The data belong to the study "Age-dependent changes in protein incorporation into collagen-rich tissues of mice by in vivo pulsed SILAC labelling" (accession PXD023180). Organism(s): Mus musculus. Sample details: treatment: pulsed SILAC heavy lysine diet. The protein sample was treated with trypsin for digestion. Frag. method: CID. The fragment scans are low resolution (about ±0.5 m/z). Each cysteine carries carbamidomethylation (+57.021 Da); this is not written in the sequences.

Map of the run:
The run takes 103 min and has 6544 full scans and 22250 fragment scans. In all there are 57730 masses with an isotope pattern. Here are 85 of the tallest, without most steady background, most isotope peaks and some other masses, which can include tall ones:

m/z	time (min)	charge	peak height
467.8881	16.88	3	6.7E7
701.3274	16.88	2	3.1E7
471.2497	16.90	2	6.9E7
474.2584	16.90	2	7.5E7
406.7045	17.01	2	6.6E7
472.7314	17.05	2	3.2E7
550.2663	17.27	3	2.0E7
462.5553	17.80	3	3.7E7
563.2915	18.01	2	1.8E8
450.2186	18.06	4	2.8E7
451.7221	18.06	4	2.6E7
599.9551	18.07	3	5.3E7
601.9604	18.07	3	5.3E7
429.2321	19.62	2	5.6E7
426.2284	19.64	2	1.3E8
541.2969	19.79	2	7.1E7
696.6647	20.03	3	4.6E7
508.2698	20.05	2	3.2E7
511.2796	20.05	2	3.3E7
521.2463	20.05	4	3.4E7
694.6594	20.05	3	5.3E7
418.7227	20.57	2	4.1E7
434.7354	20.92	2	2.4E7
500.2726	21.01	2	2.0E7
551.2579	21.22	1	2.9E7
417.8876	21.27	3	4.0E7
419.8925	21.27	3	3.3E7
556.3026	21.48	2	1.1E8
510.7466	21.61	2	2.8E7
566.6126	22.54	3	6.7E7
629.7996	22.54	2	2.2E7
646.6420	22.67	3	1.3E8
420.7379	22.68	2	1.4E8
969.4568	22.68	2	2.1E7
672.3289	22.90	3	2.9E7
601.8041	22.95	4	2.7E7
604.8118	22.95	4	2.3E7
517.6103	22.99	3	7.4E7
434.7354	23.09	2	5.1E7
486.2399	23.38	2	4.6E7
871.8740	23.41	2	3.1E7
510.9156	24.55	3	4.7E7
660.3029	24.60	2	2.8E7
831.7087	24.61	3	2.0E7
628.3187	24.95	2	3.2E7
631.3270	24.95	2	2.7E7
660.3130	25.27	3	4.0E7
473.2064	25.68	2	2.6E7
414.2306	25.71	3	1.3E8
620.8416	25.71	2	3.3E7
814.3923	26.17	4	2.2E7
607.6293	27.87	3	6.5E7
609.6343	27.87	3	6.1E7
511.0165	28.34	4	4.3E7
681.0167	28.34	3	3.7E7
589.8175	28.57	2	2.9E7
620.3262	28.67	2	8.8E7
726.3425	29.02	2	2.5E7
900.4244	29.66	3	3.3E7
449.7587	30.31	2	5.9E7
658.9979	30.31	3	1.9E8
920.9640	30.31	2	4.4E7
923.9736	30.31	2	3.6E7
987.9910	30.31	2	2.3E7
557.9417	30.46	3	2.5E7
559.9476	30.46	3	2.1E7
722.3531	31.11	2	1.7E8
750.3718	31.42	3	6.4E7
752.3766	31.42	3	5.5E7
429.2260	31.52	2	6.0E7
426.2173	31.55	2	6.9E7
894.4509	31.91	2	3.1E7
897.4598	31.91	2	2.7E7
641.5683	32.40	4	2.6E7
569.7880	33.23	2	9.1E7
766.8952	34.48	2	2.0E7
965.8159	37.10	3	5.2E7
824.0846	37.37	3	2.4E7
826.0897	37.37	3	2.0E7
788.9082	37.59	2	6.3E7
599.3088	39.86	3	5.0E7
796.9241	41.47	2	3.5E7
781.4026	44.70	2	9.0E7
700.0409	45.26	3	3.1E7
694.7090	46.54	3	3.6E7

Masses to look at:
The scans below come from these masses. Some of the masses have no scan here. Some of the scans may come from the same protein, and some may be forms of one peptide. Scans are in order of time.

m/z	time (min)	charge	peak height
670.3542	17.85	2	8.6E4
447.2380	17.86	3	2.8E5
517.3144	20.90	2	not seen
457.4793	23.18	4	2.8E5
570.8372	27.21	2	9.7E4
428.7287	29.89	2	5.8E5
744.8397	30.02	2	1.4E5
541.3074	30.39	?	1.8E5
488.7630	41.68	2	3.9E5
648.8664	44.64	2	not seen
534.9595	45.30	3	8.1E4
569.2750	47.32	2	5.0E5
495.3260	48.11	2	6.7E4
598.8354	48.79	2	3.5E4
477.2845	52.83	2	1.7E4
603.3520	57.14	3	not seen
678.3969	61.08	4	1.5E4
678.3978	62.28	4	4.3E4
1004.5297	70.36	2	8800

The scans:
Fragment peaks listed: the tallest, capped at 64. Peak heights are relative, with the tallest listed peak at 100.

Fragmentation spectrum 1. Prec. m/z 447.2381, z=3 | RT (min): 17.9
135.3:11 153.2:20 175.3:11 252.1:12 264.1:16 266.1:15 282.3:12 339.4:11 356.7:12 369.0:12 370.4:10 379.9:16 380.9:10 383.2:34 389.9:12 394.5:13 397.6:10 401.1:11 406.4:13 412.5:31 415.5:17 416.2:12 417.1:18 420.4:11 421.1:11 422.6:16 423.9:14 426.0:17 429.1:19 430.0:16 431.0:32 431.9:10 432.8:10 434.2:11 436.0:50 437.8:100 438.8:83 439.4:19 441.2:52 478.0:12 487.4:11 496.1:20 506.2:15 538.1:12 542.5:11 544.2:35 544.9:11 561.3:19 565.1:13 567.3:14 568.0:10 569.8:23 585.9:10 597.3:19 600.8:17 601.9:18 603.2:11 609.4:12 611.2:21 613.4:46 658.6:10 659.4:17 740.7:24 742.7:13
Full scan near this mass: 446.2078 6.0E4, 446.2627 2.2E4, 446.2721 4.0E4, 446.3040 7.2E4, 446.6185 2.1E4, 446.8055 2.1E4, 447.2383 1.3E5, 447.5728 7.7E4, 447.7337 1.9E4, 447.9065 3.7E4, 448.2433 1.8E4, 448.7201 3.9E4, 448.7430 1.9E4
Ions assigned:
y1 153.2
y6(2+) 370.4
y3 383.2
b7(2+) 422.6
precursor-H2O(3+) 441.2
y4 496.1
y9(2+) 569.8
y5 611.2
y10(2+) 613.4
Peptide: NSQHK[Label:13C(6)]QDLTEK[Label:13C(6)]
Estimated confidence: confident
From: Cytoskeleton-associated protein 4 (Ckap4, Q8BMK4)

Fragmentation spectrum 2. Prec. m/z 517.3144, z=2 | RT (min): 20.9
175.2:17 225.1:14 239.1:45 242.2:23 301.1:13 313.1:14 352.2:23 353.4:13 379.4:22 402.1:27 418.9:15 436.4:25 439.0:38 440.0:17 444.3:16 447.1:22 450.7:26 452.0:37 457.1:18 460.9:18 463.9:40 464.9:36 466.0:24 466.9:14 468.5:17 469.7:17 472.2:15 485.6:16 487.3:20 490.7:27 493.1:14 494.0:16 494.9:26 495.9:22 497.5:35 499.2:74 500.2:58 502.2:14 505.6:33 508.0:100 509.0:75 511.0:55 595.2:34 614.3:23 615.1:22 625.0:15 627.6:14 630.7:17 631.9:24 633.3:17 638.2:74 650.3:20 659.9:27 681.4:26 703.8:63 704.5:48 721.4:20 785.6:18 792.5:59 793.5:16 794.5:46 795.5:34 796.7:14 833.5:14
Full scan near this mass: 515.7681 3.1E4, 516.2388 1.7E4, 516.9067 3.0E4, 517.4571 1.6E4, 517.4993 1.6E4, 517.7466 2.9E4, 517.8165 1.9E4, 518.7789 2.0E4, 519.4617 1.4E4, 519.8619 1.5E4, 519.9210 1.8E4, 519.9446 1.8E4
Ions assigned:
b2-NH3 225.1
b2 242.2
b3-H2O 352.2
y3 402.1
b5-H2O 614.3
y6 792.5
y6 isotope 793.5
b6 794.5
Peptide: QLQVYR[Label:13C(6)]SK[Label:13C(6)]
Estimated confidence: tentative
From: Pleckstrin homology-like domain family B member 1 (Phldb1, Q6PDH0), if the peptide is right

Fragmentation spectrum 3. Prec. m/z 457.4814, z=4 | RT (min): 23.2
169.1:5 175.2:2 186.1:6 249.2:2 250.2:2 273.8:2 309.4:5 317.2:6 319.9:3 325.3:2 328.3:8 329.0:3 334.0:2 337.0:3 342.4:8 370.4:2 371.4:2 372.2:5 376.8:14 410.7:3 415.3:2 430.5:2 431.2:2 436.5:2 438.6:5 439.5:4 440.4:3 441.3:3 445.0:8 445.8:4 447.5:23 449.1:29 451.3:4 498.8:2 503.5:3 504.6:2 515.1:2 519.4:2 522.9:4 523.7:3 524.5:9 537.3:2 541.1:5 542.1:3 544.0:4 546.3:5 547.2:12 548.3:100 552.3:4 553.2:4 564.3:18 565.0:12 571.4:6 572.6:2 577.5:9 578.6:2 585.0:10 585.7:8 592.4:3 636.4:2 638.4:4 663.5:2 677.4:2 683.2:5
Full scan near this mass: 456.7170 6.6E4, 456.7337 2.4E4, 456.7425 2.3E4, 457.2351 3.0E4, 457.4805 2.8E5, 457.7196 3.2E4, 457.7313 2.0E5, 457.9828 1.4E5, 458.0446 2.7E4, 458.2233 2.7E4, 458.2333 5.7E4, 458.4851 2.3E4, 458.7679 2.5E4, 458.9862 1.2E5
Ions assigned: none made
Peptide: unidentified

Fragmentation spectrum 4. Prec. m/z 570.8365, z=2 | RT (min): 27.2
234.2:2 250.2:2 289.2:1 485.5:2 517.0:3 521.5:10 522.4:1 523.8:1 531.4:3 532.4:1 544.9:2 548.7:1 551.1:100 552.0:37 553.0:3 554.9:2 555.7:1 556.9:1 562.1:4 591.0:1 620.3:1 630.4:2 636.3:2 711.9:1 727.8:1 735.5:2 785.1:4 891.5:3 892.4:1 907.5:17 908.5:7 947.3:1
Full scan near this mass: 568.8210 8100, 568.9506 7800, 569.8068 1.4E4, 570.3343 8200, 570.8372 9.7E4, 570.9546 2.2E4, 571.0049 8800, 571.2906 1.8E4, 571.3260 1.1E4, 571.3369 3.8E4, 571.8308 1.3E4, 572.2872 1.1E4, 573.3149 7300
Ions assigned:
b2 234.2
y2 250.2
y5 or y10(2+) 521.5
precursor-H2O(2+) 562.1
b6 620.3
y7 735.5
b9 891.5
b9 isotope 892.4
y9 907.5
y9 isotope 908.5
Peptide: VK[Label:13C(6)]GDVDASLPK[Label:13C(6)]
Estimated confidence: confident
From: AHNAK nucleoprotein (Ahnak, E9Q616)

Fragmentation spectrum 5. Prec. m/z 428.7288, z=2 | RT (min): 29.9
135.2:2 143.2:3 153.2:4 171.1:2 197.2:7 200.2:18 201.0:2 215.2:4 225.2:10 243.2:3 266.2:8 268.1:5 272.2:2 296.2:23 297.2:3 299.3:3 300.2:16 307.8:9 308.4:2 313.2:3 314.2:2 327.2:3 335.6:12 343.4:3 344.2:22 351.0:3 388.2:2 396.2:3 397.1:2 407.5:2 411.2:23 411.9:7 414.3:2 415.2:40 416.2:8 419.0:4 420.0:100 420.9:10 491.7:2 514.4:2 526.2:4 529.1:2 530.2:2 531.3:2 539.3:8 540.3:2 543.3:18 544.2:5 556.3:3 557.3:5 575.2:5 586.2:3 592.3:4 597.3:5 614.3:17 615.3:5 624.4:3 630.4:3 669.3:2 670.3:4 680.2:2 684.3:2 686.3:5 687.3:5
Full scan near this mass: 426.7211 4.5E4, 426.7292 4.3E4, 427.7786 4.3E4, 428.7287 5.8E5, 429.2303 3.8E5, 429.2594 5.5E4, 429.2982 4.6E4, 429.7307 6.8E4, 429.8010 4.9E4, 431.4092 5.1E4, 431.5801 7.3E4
Ions assigned:
y1 153.2
a2 215.2
b2-H2O 225.2
b2 243.2
b3-H2O 296.2
y2 300.2
y5(2+) 307.8
b3 314.2
y3 415.2
y3 isotope 416.2
precursor-H2O(2+) 420.0
y4-NH3 526.2
b5-H2O 539.3
y4 543.3
y4 isotope 544.2
b5 557.3
y5-NH3 597.3
y5 614.3
y5 isotope 615.3
b6-H2O 686.3
b6-NH3 687.3
Peptide: EIAQDFK[Label:13C(6)]
Estimated confidence: confident
From: Histone H3.3 (H3-3a, P84244) (or a close relative)

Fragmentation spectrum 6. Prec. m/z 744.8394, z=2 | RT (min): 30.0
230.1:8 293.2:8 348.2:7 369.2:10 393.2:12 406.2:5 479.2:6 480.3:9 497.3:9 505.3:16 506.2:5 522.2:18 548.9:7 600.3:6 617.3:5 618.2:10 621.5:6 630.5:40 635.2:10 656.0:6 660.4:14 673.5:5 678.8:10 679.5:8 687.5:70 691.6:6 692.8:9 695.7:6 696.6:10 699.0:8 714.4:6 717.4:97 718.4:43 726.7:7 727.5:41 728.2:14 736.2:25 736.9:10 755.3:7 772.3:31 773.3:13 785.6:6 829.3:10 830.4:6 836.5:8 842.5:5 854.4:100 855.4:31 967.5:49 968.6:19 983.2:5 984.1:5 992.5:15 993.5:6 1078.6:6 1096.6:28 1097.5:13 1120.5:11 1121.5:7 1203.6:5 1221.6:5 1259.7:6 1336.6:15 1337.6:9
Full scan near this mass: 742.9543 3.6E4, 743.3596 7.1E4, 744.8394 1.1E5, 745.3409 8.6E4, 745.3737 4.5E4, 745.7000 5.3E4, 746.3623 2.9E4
Ions assigned:
b2 230.1
y3 369.2
b3 393.2
y4-H2O 479.2
y4-NH3 480.3
y4 497.3
b4-NH3 505.3
b4-NH3 isotope 506.2
b4 522.2
y9(2+) 548.9
b5-H2O 617.3
b5-NH3 618.2
y10(2+) 630.5
b5 635.2
y5 660.4
y11(2+) 687.5
y6 717.4
y6 isotope 718.4
precursor-H2O(2+) 736.2
b6-NH3 755.3
b6 772.3
b6 isotope 773.3
b7 829.3
b7 isotope 830.4
y7-H2O 836.5
y7 854.4
y7 isotope 855.4
y8 967.5
y8 isotope 968.6
b8 992.5
b8 isotope 993.5
y9-H2O 1078.6
y9 1096.6
y9 isotope 1097.5
b9 1120.5
b9 isotope 1121.5
b10-H2O 1203.6
b10 1221.6
y10 1259.7
b11 1336.6
b11 isotope 1337.6
Peptide: DNYELHGYQTDK[Label:13C(6)]
Estimated confidence: confident
From: Cystatin domain containing 5 (Cstdc5, Q497J0)

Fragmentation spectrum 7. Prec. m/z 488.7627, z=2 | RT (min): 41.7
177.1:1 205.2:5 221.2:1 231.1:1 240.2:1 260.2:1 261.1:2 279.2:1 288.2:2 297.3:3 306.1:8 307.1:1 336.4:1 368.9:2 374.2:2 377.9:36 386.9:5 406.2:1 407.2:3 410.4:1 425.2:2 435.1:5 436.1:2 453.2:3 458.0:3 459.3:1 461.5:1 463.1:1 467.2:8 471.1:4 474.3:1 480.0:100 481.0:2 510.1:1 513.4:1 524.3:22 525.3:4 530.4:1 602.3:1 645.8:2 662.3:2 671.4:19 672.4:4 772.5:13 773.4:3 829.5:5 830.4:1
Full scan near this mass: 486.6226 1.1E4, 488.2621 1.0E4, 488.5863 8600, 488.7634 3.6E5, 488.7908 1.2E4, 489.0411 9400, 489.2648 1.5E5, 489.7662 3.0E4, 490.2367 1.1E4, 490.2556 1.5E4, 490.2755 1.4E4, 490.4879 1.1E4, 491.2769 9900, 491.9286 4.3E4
Ions assigned:
b2 205.2
b3-H2O 288.2
y3 297.3
b3 306.1
y8-H2O(2+) 377.9
y8(2+) 386.9
b4-H2O 435.1
b4-H2O isotope 436.1
b4 453.2
y5 467.2
precursor-H2O(2+) 480.0
y6 524.3
y6 isotope 525.3
y7 671.4
y7 isotope 672.4
y8 772.5
y8 isotope 773.4
y9 829.5
y9 isotope 830.4
Peptide: FGTFGGLGSK[Label:13C(6)]
Estimated confidence: confident
From: AHNAK nucleoprotein (Ahnak, E9Q616)

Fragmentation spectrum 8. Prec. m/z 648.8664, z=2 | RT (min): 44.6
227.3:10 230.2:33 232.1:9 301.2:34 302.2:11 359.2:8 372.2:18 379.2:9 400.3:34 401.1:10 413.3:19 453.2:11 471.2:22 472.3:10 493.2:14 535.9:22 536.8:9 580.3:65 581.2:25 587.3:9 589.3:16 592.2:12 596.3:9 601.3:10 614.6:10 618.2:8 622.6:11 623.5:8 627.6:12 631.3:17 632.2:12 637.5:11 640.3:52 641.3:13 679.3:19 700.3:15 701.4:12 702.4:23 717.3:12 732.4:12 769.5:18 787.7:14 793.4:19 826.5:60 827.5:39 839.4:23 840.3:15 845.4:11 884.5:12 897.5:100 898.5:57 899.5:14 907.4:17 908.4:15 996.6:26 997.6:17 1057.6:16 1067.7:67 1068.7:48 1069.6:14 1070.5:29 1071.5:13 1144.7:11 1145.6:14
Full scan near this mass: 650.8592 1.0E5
Ions assigned:
b2 230.2
b3 301.2
a4 372.2
b4 400.3
b4 isotope 401.1
y3 413.3
b5-H2O 453.2
b5 471.2
y6 769.5
y7 826.5
y7 isotope 827.5
b9 884.5
y8 897.5
y8 isotope 898.5
y9 996.6
y9 isotope 997.6
y10 1067.7
y10 isotope 1068.7
b11 1144.7
Peptide: TQAVAGENIFIK[Label:13C(6)]
Estimated confidence: confident
From: Cystatin domain containing 5 (Cstdc5, Q497J0)

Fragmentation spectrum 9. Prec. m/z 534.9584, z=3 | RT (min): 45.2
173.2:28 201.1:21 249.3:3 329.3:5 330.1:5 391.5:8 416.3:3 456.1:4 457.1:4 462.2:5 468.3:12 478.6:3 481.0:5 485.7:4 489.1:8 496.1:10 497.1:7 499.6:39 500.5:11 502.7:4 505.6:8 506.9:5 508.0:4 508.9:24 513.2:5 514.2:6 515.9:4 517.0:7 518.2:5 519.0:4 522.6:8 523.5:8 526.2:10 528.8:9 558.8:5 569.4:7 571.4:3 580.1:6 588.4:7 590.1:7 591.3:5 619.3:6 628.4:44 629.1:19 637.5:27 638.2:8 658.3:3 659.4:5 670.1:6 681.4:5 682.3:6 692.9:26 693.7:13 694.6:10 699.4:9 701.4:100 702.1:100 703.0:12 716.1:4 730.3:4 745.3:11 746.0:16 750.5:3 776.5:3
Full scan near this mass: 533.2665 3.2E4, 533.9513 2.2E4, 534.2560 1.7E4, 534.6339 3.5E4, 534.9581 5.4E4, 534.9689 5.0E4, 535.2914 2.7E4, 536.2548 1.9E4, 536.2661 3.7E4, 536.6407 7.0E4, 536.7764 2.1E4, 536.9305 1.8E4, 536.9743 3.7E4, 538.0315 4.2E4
Ions assigned:
a2 173.2
b2 201.1
y7(2+) 391.5
b8(2+) or y12(3+) 468.3
y11(2+) 628.4
y12-H2O(2+) 692.9
y12(2+) 702.1
y13(2+) 745.3
Peptide: ISM[Oxidation]PDFDLNLK[Label:13C(6)]GPK[Label:13C(6)]
Estimated confidence: tentative
From: AHNAK nucleoprotein (Ahnak, E9Q616), if the peptide is right

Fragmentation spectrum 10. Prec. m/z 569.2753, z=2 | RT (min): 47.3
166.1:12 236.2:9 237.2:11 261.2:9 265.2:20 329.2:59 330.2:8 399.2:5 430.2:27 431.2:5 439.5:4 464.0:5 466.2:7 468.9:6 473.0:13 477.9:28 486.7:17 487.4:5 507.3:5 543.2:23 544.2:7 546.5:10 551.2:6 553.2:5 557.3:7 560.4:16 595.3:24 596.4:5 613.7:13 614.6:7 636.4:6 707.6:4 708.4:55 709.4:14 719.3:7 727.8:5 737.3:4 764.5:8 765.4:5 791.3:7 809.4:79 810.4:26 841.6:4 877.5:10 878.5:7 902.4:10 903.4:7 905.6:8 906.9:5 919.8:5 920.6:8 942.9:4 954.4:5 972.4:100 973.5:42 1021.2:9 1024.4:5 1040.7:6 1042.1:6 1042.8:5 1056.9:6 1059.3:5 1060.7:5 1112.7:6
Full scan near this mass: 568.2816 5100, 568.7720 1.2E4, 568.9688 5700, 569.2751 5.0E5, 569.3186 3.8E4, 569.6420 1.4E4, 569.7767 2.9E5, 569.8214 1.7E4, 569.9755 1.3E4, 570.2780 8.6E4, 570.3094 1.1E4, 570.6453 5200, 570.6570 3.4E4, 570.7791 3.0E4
Ions assigned:
y1 166.1
b2 236.2
y2 329.2
y3 430.2
y3 isotope 431.2
b4 466.2
b8(2+) 486.7
y4 543.2
y4 isotope 544.2
precursor-H2O(2+) 560.4
b5 595.3
b5 isotope 596.4
b6 708.4
b6 isotope 709.4
b7-H2O 791.3
b7 809.4
b7 isotope 810.4
y7 902.4
y7 isotope 903.4
b8-H2O 954.4
b8 972.4
b8 isotope 973.5
Peptide: TK[Label:13C(6)]DDELTYF
Estimated confidence: confident
From: Cystatin domain containing 5 (Cstdc5, Q497J0)

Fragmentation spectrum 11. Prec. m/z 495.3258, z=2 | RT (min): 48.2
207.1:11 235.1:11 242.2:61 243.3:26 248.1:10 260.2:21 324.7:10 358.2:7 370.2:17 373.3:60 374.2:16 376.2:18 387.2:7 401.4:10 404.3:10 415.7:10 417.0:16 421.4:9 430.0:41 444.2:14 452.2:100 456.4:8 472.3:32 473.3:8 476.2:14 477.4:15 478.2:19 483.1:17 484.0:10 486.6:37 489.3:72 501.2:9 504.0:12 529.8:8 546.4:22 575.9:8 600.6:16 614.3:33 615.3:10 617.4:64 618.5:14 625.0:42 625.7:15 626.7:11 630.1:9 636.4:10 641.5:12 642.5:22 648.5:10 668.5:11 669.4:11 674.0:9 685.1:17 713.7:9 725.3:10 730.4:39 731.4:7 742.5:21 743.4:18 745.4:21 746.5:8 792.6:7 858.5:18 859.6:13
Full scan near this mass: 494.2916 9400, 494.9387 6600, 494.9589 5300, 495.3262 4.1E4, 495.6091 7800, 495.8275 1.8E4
Ions assigned:
y2-H2O 242.2
b2 248.1
y2 260.2
b3-H2O 358.2
y3 373.3
y3 isotope 374.2
b3 376.2
b8(2+) 430.0
y4 444.2
precursor-H2O(2+) 486.6
b4 489.3
y5 501.2
b5 546.4
y6 614.3
y6 isotope 615.3
b6 617.4
b6 isotope 618.5
b7 730.4
b7 isotope 731.4
y7 742.5
b8 858.5
Peptide: LK[Label:13C(6)]QIGALQL
Estimated confidence: confident
From: Glutaredoxin-1 (Glrx, Q9QUH0)

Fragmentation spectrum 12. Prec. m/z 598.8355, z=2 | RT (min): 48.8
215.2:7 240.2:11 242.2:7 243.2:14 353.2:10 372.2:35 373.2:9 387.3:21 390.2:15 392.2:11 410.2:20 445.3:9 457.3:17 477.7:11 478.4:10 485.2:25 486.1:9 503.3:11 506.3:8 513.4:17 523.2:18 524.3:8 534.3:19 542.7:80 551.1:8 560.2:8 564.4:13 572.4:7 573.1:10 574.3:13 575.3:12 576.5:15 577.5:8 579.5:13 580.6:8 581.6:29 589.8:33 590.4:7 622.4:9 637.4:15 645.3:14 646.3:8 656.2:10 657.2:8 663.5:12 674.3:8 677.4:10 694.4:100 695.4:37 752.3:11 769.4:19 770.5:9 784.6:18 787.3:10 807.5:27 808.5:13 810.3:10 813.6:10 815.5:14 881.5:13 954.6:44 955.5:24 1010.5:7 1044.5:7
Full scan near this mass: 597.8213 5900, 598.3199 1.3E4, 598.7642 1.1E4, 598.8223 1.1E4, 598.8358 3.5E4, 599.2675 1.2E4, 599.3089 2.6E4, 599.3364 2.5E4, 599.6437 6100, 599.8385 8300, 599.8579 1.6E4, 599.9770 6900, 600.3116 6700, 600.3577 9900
Ions assigned:
a2 215.2
b2 243.2
b3-H2O 372.2
b3-H2O isotope 373.2
b3 390.2
y3-H2O 392.2
y3 410.2
b4 503.3
y4-NH3 506.3
y4 523.2
y4 isotope 524.3
y9(2+) 534.3
precursor-H2O(2+) 589.8
y5 637.4
b6 674.3
y6-NH3 677.4
y6 694.4
y6 isotope 695.4
b7-H2O 769.4
b7-H2O isotope 770.5
y7 807.5
y7 isotope 808.5
y8 954.6
y8 isotope 955.5
b9 1044.5
Peptide: ELFLGNIEQK[Label:13C(6)]
Estimated confidence: confident
From: Complex I assembly factor ACAD9, mitochondrial (Acad9, Q8JZN5)

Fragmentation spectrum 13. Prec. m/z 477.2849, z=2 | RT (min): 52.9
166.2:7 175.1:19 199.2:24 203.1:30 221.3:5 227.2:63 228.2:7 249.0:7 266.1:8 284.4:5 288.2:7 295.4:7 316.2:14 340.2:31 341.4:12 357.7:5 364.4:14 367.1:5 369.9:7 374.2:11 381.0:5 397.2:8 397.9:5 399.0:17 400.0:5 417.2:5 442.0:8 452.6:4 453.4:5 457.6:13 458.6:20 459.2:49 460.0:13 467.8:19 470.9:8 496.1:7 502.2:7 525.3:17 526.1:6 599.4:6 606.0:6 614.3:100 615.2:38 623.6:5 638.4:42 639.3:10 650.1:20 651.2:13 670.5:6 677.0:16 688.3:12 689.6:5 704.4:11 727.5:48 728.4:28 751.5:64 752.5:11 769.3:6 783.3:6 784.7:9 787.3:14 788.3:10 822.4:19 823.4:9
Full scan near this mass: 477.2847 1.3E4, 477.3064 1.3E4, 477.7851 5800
Ions assigned:
a2 175.1
b2 203.1
y2-H2O 266.1
a3 288.2
b3 316.2
y3 397.2
y4 525.3
y4 isotope 526.1
y5 638.4
y5 isotope 639.3
y6 751.5
y6 isotope 752.5
y7 822.4
y7 isotope 823.4
Peptide: MAILQIMK[Label:13C(6)]
Estimated confidence: confident
From: Transcription intermediary factor 1-beta (Trim28, Q62318)

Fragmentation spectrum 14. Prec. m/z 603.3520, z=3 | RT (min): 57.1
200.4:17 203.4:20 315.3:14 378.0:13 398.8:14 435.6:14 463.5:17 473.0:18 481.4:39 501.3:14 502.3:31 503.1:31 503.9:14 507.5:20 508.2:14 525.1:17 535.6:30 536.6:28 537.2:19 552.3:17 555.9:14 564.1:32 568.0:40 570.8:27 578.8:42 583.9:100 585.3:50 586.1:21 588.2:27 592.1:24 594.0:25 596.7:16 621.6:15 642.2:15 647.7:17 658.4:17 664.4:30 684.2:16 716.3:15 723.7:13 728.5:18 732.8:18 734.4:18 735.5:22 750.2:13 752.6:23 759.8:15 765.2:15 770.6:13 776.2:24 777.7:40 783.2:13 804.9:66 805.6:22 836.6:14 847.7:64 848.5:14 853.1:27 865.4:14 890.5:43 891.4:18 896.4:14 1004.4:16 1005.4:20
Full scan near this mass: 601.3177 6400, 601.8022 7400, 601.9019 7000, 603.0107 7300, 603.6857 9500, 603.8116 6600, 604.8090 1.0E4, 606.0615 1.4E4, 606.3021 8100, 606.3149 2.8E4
Ions assigned:
y9(2+) 481.4
y5 535.6
b11-H2O(2+) 564.1
y6 664.4
y14(2+) 776.2
y7 777.7
y15(2+) 804.9
b8 847.7
Peptide: LSGPNLK[Label:13C(6)]MPSLEVSVPK[Label:13C(6)]
Estimated confidence: fairly confident
From: AHNAK nucleoprotein (Ahnak, E9Q616)

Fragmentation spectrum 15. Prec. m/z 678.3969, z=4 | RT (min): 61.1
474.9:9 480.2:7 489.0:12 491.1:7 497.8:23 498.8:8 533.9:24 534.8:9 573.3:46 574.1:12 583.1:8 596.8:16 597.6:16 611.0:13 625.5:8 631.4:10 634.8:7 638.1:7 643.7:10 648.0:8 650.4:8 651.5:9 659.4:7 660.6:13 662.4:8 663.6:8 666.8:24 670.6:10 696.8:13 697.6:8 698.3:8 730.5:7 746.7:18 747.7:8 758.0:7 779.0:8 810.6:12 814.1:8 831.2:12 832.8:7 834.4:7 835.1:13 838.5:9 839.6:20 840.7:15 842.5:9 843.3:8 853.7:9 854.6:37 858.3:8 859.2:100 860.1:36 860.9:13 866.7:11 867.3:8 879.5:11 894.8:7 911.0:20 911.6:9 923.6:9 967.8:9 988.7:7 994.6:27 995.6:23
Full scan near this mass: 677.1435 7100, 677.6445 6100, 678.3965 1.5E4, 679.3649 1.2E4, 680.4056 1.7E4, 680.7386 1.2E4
Ions assigned:
y16(3+) 573.3
b6 650.4
y13(2+) 696.8
y14(2+) 746.7
y15(2+) 810.6
y16(2+) 859.2
y17(2+) 894.8
b9 923.6
b10 994.6
Peptide: IK[Label:13C(6)]APSFSVSAPQVSIPDVNVNLK[Label:13C(6)]GPK[Label:13C(6)]
Estimated confidence: fairly confident
From: AHNAK nucleoprotein (Ahnak, E9Q616)

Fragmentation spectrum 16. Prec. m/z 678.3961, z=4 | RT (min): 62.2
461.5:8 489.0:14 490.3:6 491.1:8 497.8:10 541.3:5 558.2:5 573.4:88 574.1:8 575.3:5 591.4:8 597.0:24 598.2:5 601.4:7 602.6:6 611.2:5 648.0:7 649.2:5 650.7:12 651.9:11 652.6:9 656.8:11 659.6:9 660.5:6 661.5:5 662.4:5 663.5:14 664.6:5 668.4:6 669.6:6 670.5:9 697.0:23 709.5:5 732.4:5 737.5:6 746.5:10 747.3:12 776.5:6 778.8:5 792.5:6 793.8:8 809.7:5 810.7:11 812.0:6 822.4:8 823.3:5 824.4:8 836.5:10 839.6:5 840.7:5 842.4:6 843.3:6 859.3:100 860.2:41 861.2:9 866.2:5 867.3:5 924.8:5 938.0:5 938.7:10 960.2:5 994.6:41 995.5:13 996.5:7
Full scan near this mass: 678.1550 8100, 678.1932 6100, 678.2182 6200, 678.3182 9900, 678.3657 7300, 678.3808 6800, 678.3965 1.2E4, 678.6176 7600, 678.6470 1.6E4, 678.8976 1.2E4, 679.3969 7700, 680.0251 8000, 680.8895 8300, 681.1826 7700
Same precursor as scan 15. Shared peaks include that scan's b10, y13(2+), y14(2+), y15(2+), y16(2+) and y16(3+).
Ions assigned:
y9(2+) 491.1
b10(2+) 497.8
y16(3+) 573.4
y17(3+) or y11(2+) 597.0
y6 668.4
y13(2+) 697.0
b7 737.5
y14(2+) 746.5
y15(2+) 810.7
b8 836.5
y16(2+) 859.3
b10 994.6
b10 isotope 995.5
Peptide: IK[Label:13C(6)]APSFSVSAPQVSIPDVNVNLK[Label:13C(6)]GPK[Label:13C(6)]
Estimated confidence: fairly confident
From: AHNAK nucleoprotein (Ahnak, E9Q616)

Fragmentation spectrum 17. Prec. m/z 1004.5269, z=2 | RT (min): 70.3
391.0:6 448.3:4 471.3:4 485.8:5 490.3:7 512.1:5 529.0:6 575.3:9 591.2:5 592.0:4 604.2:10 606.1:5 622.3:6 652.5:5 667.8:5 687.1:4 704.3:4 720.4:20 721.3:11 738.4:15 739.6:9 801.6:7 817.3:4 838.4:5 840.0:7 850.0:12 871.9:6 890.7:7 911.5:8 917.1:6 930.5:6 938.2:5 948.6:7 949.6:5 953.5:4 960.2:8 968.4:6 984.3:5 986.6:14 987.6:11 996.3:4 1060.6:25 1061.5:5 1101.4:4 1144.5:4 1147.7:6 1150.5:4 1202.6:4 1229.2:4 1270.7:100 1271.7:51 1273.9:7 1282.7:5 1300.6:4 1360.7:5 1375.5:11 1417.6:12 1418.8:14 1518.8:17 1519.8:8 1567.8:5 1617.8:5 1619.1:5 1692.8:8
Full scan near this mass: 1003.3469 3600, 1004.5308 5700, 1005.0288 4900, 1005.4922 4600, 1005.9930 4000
Ions assigned:
b4 490.3
b5 591.2
b6-H2O 720.4
b6 738.4
b7-H2O 817.3
b8-H2O 930.5
b8 948.6
b8 isotope 949.6
y8 1060.6
y8 isotope 1061.5
y10 1270.7
y10 isotope 1271.7
b11 1273.9
y11 1417.6
y12 1518.8
y12 isotope 1519.8
y13 1617.8
b14 1692.8
Peptide: NLYVTFPIPDLQQYYK[Label:13C(6)]
Estimated confidence: confident
From: Insulin-degrading enzyme (Ide, Q9JHR7)

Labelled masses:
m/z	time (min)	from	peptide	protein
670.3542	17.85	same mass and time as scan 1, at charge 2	NSQHK[Label:13C(6)]QDLTEK[Label:13C(6)]	Ckap4
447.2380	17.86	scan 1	NSQHK[Label:13C(6)]QDLTEK[Label:13C(6)]	Ckap4
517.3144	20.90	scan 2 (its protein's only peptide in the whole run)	QLQVYR[Label:13C(6)]SK[Label:13C(6)] (only a guess)	Phldb1, if the peptide is right (rests on one peptide)
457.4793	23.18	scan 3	not assigned	-
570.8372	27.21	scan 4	VK[Label:13C(6)]GDVDASLPK[Label:13C(6)]	Ahnak
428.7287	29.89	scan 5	EIAQDFK[Label:13C(6)]	H3-3a (or a close relative)
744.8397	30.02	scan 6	DNYELHGYQTDK[Label:13C(6)]	Cstdc5
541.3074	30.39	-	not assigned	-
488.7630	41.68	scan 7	FGTFGGLGSK[Label:13C(6)]	Ahnak
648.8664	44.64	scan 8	TQAVAGENIFIK[Label:13C(6)]	Cstdc5
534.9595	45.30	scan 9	ISM[Oxidation]PDFDLNLK[Label:13C(6)]GPK[Label:13C(6)] (uncertain)	Ahnak, if the peptide is right
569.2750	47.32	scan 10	TK[Label:13C(6)]DDELTYF	Cstdc5
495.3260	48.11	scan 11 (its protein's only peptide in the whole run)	LK[Label:13C(6)]QIGALQL	Glrx (rests on one peptide)
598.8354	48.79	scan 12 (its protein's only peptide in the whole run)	ELFLGNIEQK[Label:13C(6)]	Acad9 (rests on one peptide)
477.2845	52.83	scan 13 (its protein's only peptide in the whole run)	MAILQIMK[Label:13C(6)]	Trim28 (rests on one peptide)
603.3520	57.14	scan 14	LSGPNLK[Label:13C(6)]MPSLEVSVPK[Label:13C(6)]	Ahnak
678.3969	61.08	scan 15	IK[Label:13C(6)]APSFSVSAPQVSIPDVNVNLK[Label:13C(6)]GPK[Label:13C(6)]	Ahnak
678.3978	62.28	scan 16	IK[Label:13C(6)]APSFSVSAPQVSIPDVNVNLK[Label:13C(6)]GPK[Label:13C(6)]	Ahnak
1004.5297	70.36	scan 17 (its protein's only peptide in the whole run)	NLYVTFPIPDLQQYYK[Label:13C(6)]	Ide (rests on one peptide)

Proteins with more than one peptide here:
- Scans 4, 7, 14, 15 and 16: 4 peptides of AHNAK nucleoprotein (Ahnak, E9Q616). These scans cover residues 4177-4187, 4677-4693, 4962-4987 and 5588-5597 of its 5656 residues. Scan 9 may belong here too.
- Scans 6, 8 and 10: 3 peptides of Cystatin domain containing 5 (Cstdc5, Q497J0). These scans cover residues 45-56 and 77-97 of its 97 residues.